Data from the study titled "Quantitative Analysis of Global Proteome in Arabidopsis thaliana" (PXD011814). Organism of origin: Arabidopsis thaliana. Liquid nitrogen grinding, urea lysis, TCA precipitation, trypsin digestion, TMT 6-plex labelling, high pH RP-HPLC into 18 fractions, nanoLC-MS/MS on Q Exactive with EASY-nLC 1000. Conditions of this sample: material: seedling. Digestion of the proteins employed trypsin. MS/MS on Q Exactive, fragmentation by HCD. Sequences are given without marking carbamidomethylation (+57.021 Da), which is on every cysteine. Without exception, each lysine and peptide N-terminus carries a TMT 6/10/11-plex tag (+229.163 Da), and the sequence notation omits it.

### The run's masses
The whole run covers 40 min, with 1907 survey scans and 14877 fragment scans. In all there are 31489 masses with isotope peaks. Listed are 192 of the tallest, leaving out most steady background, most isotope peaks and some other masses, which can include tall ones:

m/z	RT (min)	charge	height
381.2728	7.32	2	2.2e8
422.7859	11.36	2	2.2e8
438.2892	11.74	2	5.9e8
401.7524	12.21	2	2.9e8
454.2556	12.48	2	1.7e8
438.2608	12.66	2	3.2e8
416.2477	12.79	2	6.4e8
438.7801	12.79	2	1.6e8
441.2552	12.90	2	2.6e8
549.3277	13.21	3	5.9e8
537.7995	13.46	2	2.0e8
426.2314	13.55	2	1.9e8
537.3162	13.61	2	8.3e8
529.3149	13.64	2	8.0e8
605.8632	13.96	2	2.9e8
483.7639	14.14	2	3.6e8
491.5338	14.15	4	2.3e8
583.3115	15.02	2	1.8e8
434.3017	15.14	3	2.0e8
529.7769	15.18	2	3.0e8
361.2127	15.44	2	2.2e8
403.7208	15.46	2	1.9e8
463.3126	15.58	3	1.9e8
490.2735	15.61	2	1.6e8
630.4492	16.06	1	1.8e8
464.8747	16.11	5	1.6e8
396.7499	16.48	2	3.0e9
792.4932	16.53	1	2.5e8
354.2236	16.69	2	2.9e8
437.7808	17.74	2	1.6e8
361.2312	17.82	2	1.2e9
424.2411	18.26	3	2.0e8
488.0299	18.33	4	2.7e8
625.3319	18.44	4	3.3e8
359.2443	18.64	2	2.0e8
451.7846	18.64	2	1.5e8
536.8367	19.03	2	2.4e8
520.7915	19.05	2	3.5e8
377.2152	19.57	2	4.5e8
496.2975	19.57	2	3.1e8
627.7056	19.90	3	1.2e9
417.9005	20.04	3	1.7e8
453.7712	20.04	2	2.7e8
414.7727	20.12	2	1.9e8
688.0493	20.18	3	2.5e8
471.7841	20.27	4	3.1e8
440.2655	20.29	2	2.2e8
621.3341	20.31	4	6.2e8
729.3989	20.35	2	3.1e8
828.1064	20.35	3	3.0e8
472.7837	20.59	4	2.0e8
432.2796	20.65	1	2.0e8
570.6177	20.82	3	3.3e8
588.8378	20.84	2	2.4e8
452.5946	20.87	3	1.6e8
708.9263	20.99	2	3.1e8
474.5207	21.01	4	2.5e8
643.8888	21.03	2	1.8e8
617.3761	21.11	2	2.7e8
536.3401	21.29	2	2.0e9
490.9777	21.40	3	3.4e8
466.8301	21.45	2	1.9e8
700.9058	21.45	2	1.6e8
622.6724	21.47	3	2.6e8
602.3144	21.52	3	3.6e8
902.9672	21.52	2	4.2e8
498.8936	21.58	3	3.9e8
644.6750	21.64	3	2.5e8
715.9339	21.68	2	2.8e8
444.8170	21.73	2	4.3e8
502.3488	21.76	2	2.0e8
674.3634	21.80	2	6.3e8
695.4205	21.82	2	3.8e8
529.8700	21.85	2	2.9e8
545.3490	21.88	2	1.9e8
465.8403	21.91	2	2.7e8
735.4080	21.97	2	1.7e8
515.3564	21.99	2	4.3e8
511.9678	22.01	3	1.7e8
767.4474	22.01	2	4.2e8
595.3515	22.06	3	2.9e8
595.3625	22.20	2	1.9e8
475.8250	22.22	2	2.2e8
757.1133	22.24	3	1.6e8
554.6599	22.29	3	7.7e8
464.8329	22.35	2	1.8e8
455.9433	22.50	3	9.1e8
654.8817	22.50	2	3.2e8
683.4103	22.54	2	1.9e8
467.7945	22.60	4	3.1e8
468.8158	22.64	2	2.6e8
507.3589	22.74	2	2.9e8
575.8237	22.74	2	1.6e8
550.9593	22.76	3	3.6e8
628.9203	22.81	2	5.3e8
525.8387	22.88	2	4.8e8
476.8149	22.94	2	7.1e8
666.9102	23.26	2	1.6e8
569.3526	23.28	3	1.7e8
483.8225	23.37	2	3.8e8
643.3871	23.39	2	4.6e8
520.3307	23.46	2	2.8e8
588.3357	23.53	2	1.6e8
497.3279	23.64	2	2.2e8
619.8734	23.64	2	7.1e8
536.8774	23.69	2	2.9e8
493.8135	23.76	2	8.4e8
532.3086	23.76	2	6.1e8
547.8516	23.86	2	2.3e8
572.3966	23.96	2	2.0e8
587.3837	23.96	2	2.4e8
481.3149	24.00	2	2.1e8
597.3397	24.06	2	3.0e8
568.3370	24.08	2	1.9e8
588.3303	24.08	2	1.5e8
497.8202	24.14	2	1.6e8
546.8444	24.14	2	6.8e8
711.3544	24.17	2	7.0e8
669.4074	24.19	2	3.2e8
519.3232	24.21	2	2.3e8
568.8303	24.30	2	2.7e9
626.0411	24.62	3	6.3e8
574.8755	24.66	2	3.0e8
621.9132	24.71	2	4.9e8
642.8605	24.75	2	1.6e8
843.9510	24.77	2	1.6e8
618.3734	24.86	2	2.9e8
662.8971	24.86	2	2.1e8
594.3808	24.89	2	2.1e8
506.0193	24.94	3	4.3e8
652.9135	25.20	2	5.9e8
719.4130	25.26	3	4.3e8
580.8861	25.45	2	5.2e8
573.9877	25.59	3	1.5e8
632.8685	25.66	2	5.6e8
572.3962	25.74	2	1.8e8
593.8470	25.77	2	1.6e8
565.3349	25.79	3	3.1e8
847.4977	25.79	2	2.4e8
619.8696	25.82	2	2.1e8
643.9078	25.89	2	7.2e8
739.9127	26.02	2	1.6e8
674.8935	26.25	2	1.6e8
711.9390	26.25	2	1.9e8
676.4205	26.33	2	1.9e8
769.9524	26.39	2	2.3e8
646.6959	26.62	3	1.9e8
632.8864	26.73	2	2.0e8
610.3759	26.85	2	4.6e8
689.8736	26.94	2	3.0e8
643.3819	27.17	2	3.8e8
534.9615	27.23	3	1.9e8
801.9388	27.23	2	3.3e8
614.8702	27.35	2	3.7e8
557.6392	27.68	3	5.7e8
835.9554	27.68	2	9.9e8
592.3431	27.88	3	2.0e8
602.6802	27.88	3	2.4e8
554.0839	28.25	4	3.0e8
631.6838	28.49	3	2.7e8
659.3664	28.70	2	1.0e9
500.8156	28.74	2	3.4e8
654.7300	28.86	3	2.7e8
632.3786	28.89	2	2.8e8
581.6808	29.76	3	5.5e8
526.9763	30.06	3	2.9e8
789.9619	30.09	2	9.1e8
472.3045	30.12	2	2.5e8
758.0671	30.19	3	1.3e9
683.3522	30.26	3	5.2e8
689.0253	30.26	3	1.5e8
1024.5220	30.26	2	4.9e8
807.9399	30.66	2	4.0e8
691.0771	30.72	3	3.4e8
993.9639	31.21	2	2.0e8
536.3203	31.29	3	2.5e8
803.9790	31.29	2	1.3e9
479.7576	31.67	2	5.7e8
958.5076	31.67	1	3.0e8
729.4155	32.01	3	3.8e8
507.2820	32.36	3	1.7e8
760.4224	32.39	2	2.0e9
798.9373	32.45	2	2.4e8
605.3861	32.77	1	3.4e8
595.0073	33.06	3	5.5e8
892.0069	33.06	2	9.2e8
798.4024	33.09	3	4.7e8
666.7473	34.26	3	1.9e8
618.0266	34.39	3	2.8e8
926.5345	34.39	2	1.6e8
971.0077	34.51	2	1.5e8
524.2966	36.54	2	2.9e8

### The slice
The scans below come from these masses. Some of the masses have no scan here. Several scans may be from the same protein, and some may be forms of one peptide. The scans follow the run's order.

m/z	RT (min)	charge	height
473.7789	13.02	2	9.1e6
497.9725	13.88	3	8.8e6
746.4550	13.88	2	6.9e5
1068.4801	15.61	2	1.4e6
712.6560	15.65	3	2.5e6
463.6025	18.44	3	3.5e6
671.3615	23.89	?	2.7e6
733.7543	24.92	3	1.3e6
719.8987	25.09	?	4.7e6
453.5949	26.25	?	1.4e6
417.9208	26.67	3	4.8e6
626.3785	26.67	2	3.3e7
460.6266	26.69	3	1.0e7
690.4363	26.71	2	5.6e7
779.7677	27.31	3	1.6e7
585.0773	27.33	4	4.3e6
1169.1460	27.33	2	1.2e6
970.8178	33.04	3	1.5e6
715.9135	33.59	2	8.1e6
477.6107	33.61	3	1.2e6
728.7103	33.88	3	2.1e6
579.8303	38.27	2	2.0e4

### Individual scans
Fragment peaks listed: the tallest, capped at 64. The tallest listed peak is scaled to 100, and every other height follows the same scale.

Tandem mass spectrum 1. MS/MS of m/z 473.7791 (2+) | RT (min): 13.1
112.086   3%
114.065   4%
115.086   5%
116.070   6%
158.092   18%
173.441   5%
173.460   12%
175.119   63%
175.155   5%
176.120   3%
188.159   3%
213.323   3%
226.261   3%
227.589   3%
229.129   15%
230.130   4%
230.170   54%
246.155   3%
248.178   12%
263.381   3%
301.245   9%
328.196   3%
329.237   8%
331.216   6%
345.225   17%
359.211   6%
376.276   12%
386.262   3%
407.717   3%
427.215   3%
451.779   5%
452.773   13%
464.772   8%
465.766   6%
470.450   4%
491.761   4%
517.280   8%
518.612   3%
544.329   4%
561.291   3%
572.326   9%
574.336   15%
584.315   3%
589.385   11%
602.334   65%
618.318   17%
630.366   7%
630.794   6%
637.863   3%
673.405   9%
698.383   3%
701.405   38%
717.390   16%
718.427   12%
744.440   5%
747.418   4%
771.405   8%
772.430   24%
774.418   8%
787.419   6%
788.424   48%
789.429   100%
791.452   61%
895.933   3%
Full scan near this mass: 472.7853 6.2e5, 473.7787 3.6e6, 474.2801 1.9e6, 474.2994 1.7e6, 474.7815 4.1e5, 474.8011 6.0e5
Fragment annotation:
mz,ion
175.119,y1
246.155,y2
345.225,y3
561.291,y5
618.318,y6
329.237,b1
386.262,b2
602.334,b4
701.405,b5
772.430,b6
158.092,y1-17
229.129,y2-17
328.196,y3-17
584.315,b4-18
301.245,a1
574.336,a4
673.405,a5
744.440,a6
464.772,prec-18^2
112.086,imm R-17
230.170,whole tag
230.130,y2-17 iso1
Possible identities: {"VGSEVAR": 0.85}
From: D-3-phosphoglycerate dehydrogenase 3, chloroplastic (PGDH3, Q9LT69)

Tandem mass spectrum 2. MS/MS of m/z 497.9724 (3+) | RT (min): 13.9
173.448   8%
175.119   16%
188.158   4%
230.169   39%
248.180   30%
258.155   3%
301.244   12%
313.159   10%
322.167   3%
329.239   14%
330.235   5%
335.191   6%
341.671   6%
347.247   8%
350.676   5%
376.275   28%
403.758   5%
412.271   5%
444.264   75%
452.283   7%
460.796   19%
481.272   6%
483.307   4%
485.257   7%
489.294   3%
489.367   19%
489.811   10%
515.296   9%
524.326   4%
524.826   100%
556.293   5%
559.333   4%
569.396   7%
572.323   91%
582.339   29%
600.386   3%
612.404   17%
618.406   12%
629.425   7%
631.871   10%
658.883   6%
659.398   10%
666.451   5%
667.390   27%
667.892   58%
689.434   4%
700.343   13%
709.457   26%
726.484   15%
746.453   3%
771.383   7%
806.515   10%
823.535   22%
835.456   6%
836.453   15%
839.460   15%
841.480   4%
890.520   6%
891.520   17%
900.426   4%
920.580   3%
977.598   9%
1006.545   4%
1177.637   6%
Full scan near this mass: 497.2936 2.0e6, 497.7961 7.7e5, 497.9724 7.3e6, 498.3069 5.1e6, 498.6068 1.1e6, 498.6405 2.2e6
Fragment annotation:
mz,ion
175.119,y1
629.425,y3
726.484,y4
823.535,y5
412.271,y5^2
920.580,y6
460.796,y6^2
977.598,y7
524.826,y8^2
582.339,y9^2
329.239,b1
444.264,b2
515.296,b3
572.323,b4
659.398,b9^2
612.404,y3-17
709.457,y4-17
806.515,y5-17
403.758,y5-17^2
452.283,y6-17^2
301.244,a1
746.453,prec^2
230.169,whole tag
Possible identities: {"VN(deam)AGPPPPKR": 0.99}
From: RNA-binding protein CP29B, chloroplastic (CP29B, Q9ZUU4) (or a close relative)

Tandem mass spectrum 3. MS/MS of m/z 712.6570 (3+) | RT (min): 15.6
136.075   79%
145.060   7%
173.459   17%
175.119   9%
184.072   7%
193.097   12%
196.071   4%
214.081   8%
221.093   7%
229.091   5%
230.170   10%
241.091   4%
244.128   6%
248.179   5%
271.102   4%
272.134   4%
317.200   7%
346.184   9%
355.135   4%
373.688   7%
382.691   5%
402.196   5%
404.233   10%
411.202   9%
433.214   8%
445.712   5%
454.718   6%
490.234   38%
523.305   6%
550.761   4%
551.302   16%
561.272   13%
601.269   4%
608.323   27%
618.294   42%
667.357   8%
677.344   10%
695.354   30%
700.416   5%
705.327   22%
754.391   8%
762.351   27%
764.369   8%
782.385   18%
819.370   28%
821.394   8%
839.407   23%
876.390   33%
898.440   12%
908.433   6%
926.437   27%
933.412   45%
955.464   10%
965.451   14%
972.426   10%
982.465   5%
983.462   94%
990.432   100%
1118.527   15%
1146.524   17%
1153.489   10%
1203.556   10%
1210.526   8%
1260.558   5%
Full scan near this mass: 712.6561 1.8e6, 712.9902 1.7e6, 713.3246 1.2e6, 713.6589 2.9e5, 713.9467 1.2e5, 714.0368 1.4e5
Fragment annotation:
mz,ion
175.119,y1
346.184,y3
433.214,y4
490.234,y5
561.272,y6
618.294,y7
705.327,y8
762.351,y9
819.370,y10
876.390,y11
933.412,y12
990.432,y13
1153.489,y14
1210.526,y15
317.200,b1
404.233,b2
551.302,b3
608.323,b4
695.354,b5
782.385,b6
839.407,b7
926.437,b8
983.462,b9
1146.524,b10
1203.556,b11
1260.558,b12
272.134,y2-17
601.269,y7-17
972.426,y13-18
677.344,b5-18
764.369,b6-18
821.394,b7-18
908.433,b8-18
965.451,b9-18
523.305,a3
667.357,a5
754.391,a6
898.440,a8
955.464,a9
1118.527,a10
145.060,int(GS)
193.097,int(GY-28)
221.093,int(GY)
229.091,int(GGGG)
136.075,imm Y
230.170,whole tag
Possible identities: {"SSFGSSGSGYGGGGGSGAGSGNR": 0.99}
From: RNA-binding protein CP29B, chloroplastic (CP29B, Q9ZUU4)

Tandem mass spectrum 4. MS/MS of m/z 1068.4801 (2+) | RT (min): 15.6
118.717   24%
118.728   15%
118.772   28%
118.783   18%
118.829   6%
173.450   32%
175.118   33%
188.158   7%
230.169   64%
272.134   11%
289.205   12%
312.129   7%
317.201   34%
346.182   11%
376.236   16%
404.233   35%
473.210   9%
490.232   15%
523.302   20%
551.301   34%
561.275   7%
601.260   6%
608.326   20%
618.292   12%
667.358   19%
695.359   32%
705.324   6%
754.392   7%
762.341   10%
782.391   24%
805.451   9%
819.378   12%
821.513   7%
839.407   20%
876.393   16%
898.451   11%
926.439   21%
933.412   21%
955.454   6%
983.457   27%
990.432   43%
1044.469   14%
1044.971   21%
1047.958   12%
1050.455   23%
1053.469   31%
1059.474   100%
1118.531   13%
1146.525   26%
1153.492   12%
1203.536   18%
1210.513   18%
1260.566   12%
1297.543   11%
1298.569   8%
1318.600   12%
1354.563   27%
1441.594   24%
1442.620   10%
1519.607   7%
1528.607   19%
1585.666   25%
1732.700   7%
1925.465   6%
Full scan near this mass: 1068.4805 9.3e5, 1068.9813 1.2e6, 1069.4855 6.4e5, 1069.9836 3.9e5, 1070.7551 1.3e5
The same neutral mass as scan 3, at another charge and at about the same time. Recurring here: that scan's y8, y9, y10, y11, y12, y13, y14 and y15.
Fragment annotation:
mz,ion
175.118,y1
346.182,y3
490.232,y5
561.275,y6
618.292,y7
705.324,y8
762.341,y9
819.378,y10
876.393,y11
933.412,y12
990.432,y13
1153.492,y14
1210.513,y15
1297.543,y16
1354.563,y17
1441.594,y18
1585.666,y20
1732.700,y21
317.201,b1
404.233,b2
551.301,b3
608.326,b4
695.359,b5
782.391,b6
839.407,b7
926.439,b8
983.457,b9
1146.525,b10
1203.536,b11
1260.566,b12
272.134,y2-17
473.210,y5-17
601.260,y7-17
289.205,a1
376.236,a2
523.302,a3
667.358,a5
754.392,a6
1118.531,a10
1059.474,prec-18^2
230.169,whole tag
Possible identities: {"SSFGSSGSGYGGGGGSGAGSGNR": 0.99}
From: RNA-binding protein CP29B, chloroplastic (CP29B, Q9ZUU4)

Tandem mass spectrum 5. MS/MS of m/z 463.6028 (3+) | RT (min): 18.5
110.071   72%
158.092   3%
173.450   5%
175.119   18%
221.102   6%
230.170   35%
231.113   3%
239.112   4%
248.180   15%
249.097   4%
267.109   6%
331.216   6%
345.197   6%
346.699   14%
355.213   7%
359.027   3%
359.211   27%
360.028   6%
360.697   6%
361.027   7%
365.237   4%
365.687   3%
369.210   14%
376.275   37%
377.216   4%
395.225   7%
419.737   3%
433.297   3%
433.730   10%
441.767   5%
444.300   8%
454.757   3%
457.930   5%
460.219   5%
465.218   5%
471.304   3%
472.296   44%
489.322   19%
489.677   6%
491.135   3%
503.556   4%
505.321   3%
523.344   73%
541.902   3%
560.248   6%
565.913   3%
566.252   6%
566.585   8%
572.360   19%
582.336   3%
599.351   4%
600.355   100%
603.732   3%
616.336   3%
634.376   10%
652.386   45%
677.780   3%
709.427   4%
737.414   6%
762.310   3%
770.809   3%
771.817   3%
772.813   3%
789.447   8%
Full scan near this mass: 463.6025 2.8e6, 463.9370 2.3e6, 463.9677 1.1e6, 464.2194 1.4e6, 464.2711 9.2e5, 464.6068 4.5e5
Fragment annotation:
mz,ion
376.275,y1
523.344,y2
652.386,y3
789.447,y4
395.225,y4^2
359.211,b1
472.296,b2
600.355,b3
737.414,b4
369.210,b4^2
433.730,b5^2
634.376,y3-18
360.697,b4-17^2
331.216,a1
444.300,a2
572.360,a3
457.930,prec-17^3
239.112,int(HE-28)
249.097,int(HE-18)
267.109,int(HE)
110.071,imm H
230.170,whole tag
Possible identities: {"ELQHEFK": 0.99}
From: DExH-box ATP-dependent RNA helicase DExH10 (HEN2, Q9ZVW2)

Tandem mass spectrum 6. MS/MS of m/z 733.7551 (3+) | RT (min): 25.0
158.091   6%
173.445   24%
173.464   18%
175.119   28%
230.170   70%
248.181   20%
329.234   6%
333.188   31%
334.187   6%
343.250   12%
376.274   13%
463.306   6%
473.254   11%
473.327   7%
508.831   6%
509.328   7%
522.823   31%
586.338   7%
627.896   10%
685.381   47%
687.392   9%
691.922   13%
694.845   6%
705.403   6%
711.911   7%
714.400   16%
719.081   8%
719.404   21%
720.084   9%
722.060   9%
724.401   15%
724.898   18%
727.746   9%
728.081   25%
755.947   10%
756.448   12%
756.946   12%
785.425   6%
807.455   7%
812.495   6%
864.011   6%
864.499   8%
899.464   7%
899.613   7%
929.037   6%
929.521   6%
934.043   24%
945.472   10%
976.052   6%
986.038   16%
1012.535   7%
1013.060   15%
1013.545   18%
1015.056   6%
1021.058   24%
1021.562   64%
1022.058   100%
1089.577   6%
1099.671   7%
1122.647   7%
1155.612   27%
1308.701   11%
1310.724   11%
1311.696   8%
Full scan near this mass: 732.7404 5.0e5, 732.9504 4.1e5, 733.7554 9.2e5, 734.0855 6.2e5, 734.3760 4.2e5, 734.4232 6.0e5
Fragment annotation:
mz,ion
175.119,y1
333.188,y3
945.472,y8
1155.612,y10
756.946,y11^2
807.455,y12^2
864.011,y13^2
473.254,b2
586.338,b3
687.392,b4
522.823,b5^2
627.896,b7^2
691.922,b8^2
755.947,b9^2
812.495,b10^2
934.043,b12^2
1013.060,b14^2
158.091,y1-17
727.746,prec-18^3
728.081,prec-17^3
230.170,whole tag
756.448,b9^2 iso1
Possible identities: {"NELTKPLQQLQDSAR": 0.99}
From: DExH-box ATP-dependent RNA helicase DExH10 (HEN2, Q9ZVW2)

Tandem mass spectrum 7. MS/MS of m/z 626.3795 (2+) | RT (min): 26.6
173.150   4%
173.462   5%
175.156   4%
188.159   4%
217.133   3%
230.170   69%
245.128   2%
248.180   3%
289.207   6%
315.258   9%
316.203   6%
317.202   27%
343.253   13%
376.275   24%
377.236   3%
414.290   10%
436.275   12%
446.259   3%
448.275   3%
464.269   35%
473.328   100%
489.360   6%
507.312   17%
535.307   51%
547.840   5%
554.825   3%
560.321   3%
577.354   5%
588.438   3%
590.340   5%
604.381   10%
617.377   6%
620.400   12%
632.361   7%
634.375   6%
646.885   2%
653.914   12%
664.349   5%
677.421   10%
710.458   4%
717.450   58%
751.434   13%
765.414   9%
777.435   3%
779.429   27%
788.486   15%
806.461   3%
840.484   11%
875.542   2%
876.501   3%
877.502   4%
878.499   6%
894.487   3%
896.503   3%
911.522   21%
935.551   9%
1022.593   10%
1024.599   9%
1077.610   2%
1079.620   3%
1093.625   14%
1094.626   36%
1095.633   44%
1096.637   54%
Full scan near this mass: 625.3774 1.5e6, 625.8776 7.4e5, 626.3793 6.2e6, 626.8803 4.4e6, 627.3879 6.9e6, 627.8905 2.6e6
Fragment annotation:
mz,ion
376.275,y1
473.328,y2
620.400,y3
717.450,y4
788.486,y5
935.551,y6
317.202,b1
464.269,b2
535.307,b3
632.361,b4
779.429,b5
446.259,b2-18
289.207,a1
436.275,a2
507.312,a3
751.434,a5
617.377,prec-18^2
217.133,int(PF-28)
245.128,int(PF)
230.170,whole tag
Possible identities: {"SFAPFPK": 0.99}
From: Aluminum induced protein with YGL and LRDR motifs (At3g22850, Q9LIL3)

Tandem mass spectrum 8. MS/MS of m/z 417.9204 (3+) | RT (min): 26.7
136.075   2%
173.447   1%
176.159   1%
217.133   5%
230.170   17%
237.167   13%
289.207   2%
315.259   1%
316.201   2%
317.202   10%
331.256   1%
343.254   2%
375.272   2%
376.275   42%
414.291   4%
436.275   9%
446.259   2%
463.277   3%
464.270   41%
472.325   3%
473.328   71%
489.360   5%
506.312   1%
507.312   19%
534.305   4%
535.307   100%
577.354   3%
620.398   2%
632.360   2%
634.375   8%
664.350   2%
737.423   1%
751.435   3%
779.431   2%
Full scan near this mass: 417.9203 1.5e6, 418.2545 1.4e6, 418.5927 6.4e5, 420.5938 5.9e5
Same neutral mass as scan 7, at another charge and at about the same time. The peaks in common include that scan's b1, b2, b3, b4, b5, y1, y2 and y3.
Fragment annotation:
mz,ion
376.275,y1
473.328,y2
237.167,y2^2
620.398,y3
317.202,b1
464.270,b2
535.307,b3
632.360,b4
779.431,b5
446.259,b2-18
289.207,a1
436.275,a2
507.312,a3
751.435,a5
230.170,whole tag
Possible identities: {"SFAPFPK": 0.99}
From: Aluminum induced protein with YGL and LRDR motifs (At3g22850, Q9LIL3)

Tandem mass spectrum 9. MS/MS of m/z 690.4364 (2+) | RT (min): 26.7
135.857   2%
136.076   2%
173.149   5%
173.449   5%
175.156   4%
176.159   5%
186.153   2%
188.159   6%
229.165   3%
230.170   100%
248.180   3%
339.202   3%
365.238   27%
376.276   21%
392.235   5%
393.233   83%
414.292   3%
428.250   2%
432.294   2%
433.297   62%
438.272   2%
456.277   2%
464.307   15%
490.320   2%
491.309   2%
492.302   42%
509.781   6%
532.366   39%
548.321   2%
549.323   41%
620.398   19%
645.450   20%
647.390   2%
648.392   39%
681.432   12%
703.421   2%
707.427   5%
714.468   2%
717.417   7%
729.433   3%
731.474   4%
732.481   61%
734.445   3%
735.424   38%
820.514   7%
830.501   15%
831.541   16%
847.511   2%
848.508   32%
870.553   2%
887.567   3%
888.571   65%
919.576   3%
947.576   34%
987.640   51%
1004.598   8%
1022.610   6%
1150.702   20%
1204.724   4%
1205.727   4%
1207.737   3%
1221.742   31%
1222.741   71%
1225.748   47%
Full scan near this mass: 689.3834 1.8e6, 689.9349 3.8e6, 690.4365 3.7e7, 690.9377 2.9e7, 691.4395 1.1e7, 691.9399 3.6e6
Fragment annotation:
mz,ion
376.276,y1
433.297,y2
532.366,y3
645.450,y4
732.481,y5
888.571,y7
987.640,y8
393.233,b1
492.302,b2
549.323,b3
648.392,b4
735.424,b5
848.508,b6
947.576,b7
1004.598,b8
714.468,y5-18
870.553,y7-18
717.417,b5-18
830.501,b6-18
365.238,a1
464.307,a2
620.398,a4
707.427,a5
820.514,a6
919.576,a7
681.432,prec-18^2
136.076,imm Y
230.170,whole tag
Possible identities: {"YVGVSLVGK": 0.99}
From: D-3-phosphoglycerate dehydrogenase 3, chloroplastic (PGDH3, Q9LT69) (or a close relative)

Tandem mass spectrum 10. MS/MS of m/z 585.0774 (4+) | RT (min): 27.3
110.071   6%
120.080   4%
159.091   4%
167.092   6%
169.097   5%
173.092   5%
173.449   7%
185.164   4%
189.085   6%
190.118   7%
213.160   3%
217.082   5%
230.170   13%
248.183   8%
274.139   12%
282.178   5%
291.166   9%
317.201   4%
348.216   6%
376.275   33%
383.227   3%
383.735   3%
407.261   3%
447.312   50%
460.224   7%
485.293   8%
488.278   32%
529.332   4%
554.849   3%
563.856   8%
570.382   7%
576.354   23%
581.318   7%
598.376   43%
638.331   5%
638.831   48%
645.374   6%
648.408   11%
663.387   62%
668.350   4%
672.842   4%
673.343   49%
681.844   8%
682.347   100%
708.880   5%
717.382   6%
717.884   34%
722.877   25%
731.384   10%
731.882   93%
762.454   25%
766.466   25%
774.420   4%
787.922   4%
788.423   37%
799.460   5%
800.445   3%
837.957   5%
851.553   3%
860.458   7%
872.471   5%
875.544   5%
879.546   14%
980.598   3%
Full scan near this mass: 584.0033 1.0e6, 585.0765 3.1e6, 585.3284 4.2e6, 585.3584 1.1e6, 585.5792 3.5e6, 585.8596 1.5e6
Fragment annotation:
mz,ion
376.275,y1
447.312,y2
576.354,y3
663.387,y4
762.454,y5
875.544,y6
488.278,b5^2
581.318,b6^2
638.831,b7^2
682.347,b8^2
731.882,b9^2
788.423,b10^2
837.957,b11^2
645.374,y4-18
673.343,b8-18^2
722.877,b9-18^2
872.471,b12-18^2
317.201,a1
185.164,int(VI-28)
189.085,int(TD-28)
213.160,int(VI)
217.082,int(TD)
159.091,imm W
230.170,whole tag
Possible identities: {"DGKTDWDSVIVSEAK": 0.99}
From: Light-harvesting complex-like protein 3 isotype 2, chloroplastic (LIL3.2, Q6NKS4)

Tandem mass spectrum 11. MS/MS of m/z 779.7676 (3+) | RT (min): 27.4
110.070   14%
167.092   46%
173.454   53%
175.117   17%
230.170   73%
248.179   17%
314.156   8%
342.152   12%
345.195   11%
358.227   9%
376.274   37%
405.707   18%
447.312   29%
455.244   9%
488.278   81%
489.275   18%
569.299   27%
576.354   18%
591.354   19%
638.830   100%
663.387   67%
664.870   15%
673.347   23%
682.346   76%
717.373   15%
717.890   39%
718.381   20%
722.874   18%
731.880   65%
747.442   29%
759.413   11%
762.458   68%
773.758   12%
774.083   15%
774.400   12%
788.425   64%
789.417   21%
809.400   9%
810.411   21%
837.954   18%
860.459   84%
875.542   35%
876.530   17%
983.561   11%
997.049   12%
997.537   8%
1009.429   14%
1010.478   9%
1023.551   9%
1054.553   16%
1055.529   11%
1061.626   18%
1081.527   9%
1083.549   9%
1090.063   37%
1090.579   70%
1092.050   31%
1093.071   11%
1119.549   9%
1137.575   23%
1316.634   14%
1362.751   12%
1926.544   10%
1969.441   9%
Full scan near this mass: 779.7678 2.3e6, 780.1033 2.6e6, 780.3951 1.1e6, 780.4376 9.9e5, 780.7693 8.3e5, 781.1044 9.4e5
Same neutral mass as scan 10, in a different charge state and at about the same time. Shared peaks include that scan's b10^2, b11^2, y1, y2, y3, y4, y5 and y6.
Fragment annotation:
mz,ion
376.274,y1
447.312,y2
576.354,y3
663.387,y4
762.458,y5
875.542,y6
1061.626,y8
1362.751,y10
997.049,y14^2
345.195,b1
488.278,b5^2
638.830,b7^2
682.346,b8^2
731.880,b9^2
788.425,b10^2
837.954,b11^2
673.347,b8-18^2
722.874,b9-18^2
773.758,prec-18^3
774.083,prec-17^3
230.170,whole tag
Possible identities: {"DGKTDWDSVIVSEAK": 0.98}
From: Light-harvesting complex-like protein 3 isotype 2, chloroplastic (LIL3.2, Q6NKS4)

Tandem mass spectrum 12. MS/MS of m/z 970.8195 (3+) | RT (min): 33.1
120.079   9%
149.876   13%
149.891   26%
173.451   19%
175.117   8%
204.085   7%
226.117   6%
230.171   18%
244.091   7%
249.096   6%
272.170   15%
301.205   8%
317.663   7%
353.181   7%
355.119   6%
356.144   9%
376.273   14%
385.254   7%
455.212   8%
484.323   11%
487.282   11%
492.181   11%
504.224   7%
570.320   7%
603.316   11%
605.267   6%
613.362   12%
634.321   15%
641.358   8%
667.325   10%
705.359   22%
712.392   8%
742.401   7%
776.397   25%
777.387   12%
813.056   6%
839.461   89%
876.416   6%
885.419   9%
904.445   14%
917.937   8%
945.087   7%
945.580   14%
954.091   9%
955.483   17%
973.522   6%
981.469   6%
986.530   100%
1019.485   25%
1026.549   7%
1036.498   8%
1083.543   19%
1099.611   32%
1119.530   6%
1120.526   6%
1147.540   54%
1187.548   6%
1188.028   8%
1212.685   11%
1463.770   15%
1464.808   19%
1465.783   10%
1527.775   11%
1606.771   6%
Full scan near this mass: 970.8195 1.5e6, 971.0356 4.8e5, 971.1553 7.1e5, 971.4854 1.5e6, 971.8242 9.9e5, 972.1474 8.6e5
Fragment annotation: -
Possible identities: unassigned

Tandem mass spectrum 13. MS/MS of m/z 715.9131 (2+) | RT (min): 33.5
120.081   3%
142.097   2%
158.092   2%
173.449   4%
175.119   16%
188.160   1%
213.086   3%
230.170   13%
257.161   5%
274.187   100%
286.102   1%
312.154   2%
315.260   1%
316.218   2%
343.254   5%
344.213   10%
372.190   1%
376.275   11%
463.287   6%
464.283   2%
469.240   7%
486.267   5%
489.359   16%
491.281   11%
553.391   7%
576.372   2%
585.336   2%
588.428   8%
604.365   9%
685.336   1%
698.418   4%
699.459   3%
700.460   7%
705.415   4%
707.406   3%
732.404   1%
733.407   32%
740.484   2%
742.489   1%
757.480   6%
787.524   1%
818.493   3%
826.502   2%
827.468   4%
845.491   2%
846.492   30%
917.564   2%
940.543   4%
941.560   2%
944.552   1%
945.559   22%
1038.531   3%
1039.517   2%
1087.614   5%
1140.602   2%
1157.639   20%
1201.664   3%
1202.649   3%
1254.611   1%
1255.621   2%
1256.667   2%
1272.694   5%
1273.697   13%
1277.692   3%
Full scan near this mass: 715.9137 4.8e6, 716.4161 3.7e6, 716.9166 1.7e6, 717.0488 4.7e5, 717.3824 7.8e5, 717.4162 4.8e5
Fragment annotation:
mz,ion
175.119,y1
274.187,y2
486.267,y4
585.336,y5
698.418,y6
827.468,y7
940.543,y8
1087.614,y9
344.213,b1
491.281,b2
604.365,b3
733.407,b4
846.492,b5
945.559,b6
1157.639,b8
158.092,y1-17
257.161,y2-17
372.190,y3-17
469.240,y4-17
1140.602,b8-17
316.218,a1
463.287,a2
576.372,a3
705.415,a4
818.493,a5
917.564,a6
707.406,prec-17^2
213.086,int(PD)
312.154,int(VPD)
120.081,imm F
230.170,whole tag
Possible identities: {"NFLELVPDVR": 0.99}
From: COP9 signalosome complex subunit 1 (CSN1, P45432)

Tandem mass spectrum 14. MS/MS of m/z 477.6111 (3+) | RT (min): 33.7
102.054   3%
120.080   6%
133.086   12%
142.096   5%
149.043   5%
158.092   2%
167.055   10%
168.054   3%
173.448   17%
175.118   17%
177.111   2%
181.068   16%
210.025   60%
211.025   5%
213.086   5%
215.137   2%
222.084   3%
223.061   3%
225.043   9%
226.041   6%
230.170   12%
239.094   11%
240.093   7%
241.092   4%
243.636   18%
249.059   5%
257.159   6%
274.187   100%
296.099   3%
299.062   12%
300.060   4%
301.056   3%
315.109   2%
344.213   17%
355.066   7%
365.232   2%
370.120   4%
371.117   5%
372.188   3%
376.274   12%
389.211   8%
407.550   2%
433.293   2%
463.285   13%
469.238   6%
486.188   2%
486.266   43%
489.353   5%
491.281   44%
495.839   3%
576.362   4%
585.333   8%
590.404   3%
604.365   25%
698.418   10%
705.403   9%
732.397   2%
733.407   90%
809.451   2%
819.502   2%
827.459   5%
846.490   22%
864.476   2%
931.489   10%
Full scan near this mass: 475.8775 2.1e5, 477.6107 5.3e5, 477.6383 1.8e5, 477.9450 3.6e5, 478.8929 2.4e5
The same neutral mass as scan 13, at another charge and at about the same time. Recurring here: scan 13's b4, b5, y1, y2, y4, y5, y6 and y7.
Fragment annotation:
mz,ion
175.118,y1
274.187,y2
389.211,y3
486.266,y4
243.636,y4^2
585.333,y5
698.418,y6
827.459,y7
344.213,b1
491.281,b2
604.365,b3
733.407,b4
846.490,b5
158.092,y1-17
257.159,y2-17
372.188,y3-17
469.238,y4-17
809.451,y7-18
463.285,a2
213.086,int(PD)
102.054,imm E
120.080,imm F
230.170,whole tag
Possible identities: {"NFLELVPDVR": 0.99}
From: COP9 signalosome complex subunit 1 (CSN1, P45432)

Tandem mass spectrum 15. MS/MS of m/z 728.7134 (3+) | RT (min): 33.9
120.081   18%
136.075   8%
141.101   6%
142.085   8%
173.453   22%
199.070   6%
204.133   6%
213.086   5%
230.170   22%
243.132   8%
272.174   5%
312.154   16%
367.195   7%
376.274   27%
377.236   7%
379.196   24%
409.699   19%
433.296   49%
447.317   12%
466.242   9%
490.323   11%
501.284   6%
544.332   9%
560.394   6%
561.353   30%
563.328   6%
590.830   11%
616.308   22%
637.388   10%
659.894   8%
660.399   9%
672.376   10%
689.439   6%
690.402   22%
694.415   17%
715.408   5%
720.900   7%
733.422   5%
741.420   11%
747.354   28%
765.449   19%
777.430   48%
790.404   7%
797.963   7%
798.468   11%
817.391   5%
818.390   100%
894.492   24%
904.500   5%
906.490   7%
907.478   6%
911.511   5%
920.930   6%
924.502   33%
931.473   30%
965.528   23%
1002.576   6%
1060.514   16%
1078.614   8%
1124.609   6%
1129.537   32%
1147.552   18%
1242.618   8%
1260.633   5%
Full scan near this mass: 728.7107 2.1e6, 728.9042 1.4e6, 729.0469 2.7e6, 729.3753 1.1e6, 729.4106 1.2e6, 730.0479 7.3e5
Fragment annotation:
mz,ion
376.274,y1
433.296,y2
561.353,y3
690.402,y4
777.430,y5
924.502,y6
1124.609,y8
501.284,b3
616.308,b4
747.354,b5
818.390,b6
931.473,b7
1060.514,b8
1147.552,b9
1260.633,b10
544.332,y3-17
672.376,y4-18
906.490,y6-18
907.478,y6-17
1129.537,b9-18
1242.618,b10-18
243.132,int(LE)
120.081,imm F
230.170,whole tag
Possible identities: {"GVDDMALESLFSEQGK": 0.99}
From: RNA-binding protein CP29B, chloroplastic (CP29B, Q9ZUU4)

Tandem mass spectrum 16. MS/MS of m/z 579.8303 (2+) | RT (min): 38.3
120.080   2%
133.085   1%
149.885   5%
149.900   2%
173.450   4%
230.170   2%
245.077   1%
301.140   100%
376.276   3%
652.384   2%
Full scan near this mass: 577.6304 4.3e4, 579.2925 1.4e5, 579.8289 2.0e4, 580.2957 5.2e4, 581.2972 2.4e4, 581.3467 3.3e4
Fragment annotation: -
Possible identities: no reliable match

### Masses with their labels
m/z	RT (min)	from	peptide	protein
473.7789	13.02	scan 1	VGSEVAR	PGDH3
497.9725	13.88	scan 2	VN(deam)AGPPPPKR	CP29B (or a close relative)
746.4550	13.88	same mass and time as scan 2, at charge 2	VN(deam)AGPPPPKR	CP29B (or a close relative)
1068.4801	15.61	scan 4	SSFGSSGSGYGGGGGSGAGSGNR	CP29B
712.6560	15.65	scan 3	SSFGSSGSGYGGGGGSGAGSGNR	CP29B
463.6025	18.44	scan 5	ELQHEFK	HEN2
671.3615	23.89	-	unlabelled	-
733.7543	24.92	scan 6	NELTKPLQQLQDSAR	HEN2
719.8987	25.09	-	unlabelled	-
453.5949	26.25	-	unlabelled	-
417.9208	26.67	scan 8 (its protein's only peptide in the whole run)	SFAPFPK	Aluminum induced protein with YGL and LRDR motifs (Q9LIL3) (rests on one peptide)
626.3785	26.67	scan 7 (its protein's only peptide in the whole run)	SFAPFPK	Aluminum induced protein with YGL and LRDR motifs (Q9LIL3) (rests on one peptide)
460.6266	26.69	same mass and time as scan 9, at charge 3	YVGVSLVGK	PGDH3 (or a close relative)
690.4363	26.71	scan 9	YVGVSLVGK	PGDH3 (or a close relative)
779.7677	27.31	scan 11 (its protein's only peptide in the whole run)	DGKTDWDSVIVSEAK	LIL3.2 (rests on one peptide)
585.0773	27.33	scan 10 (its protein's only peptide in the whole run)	DGKTDWDSVIVSEAK	LIL3.2 (rests on one peptide)
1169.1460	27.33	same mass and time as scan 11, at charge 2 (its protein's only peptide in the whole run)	DGKTDWDSVIVSEAK	LIL3.2 (rests on one peptide)
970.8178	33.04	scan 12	unlabelled	-
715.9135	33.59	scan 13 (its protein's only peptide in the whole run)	NFLELVPDVR	CSN1 (rests on one peptide)
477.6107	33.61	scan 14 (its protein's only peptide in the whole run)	NFLELVPDVR	CSN1 (rests on one peptide)
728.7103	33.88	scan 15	GVDDMALESLFSEQGK	CP29B
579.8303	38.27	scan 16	unlabelled	-

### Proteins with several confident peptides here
- Scans 1 and 9: 2 peptides of D-3-phosphoglycerate dehydrogenase 3, chloroplastic (PGDH3, Q9LT69). These scans cover residues 178-186 and 196-202 of its 588 residues. 1 of the peptides could also come from a close relative.
- Scans 2, 3, 4 and 15: 3 peptides of RNA-binding protein CP29B, chloroplastic (CP29B, Q9ZUU4). These scans cover residues 164-173, 183-205 and 214-229 of its 289 residues. 1 of the peptides could also come from a close relative.
- Scans 5 and 6: 2 peptides of DExH-box ATP-dependent RNA helicase DExH10 (HEN2, Q9ZVW2). These scans cover residues 143-149 and 878-892 of its 995 residues.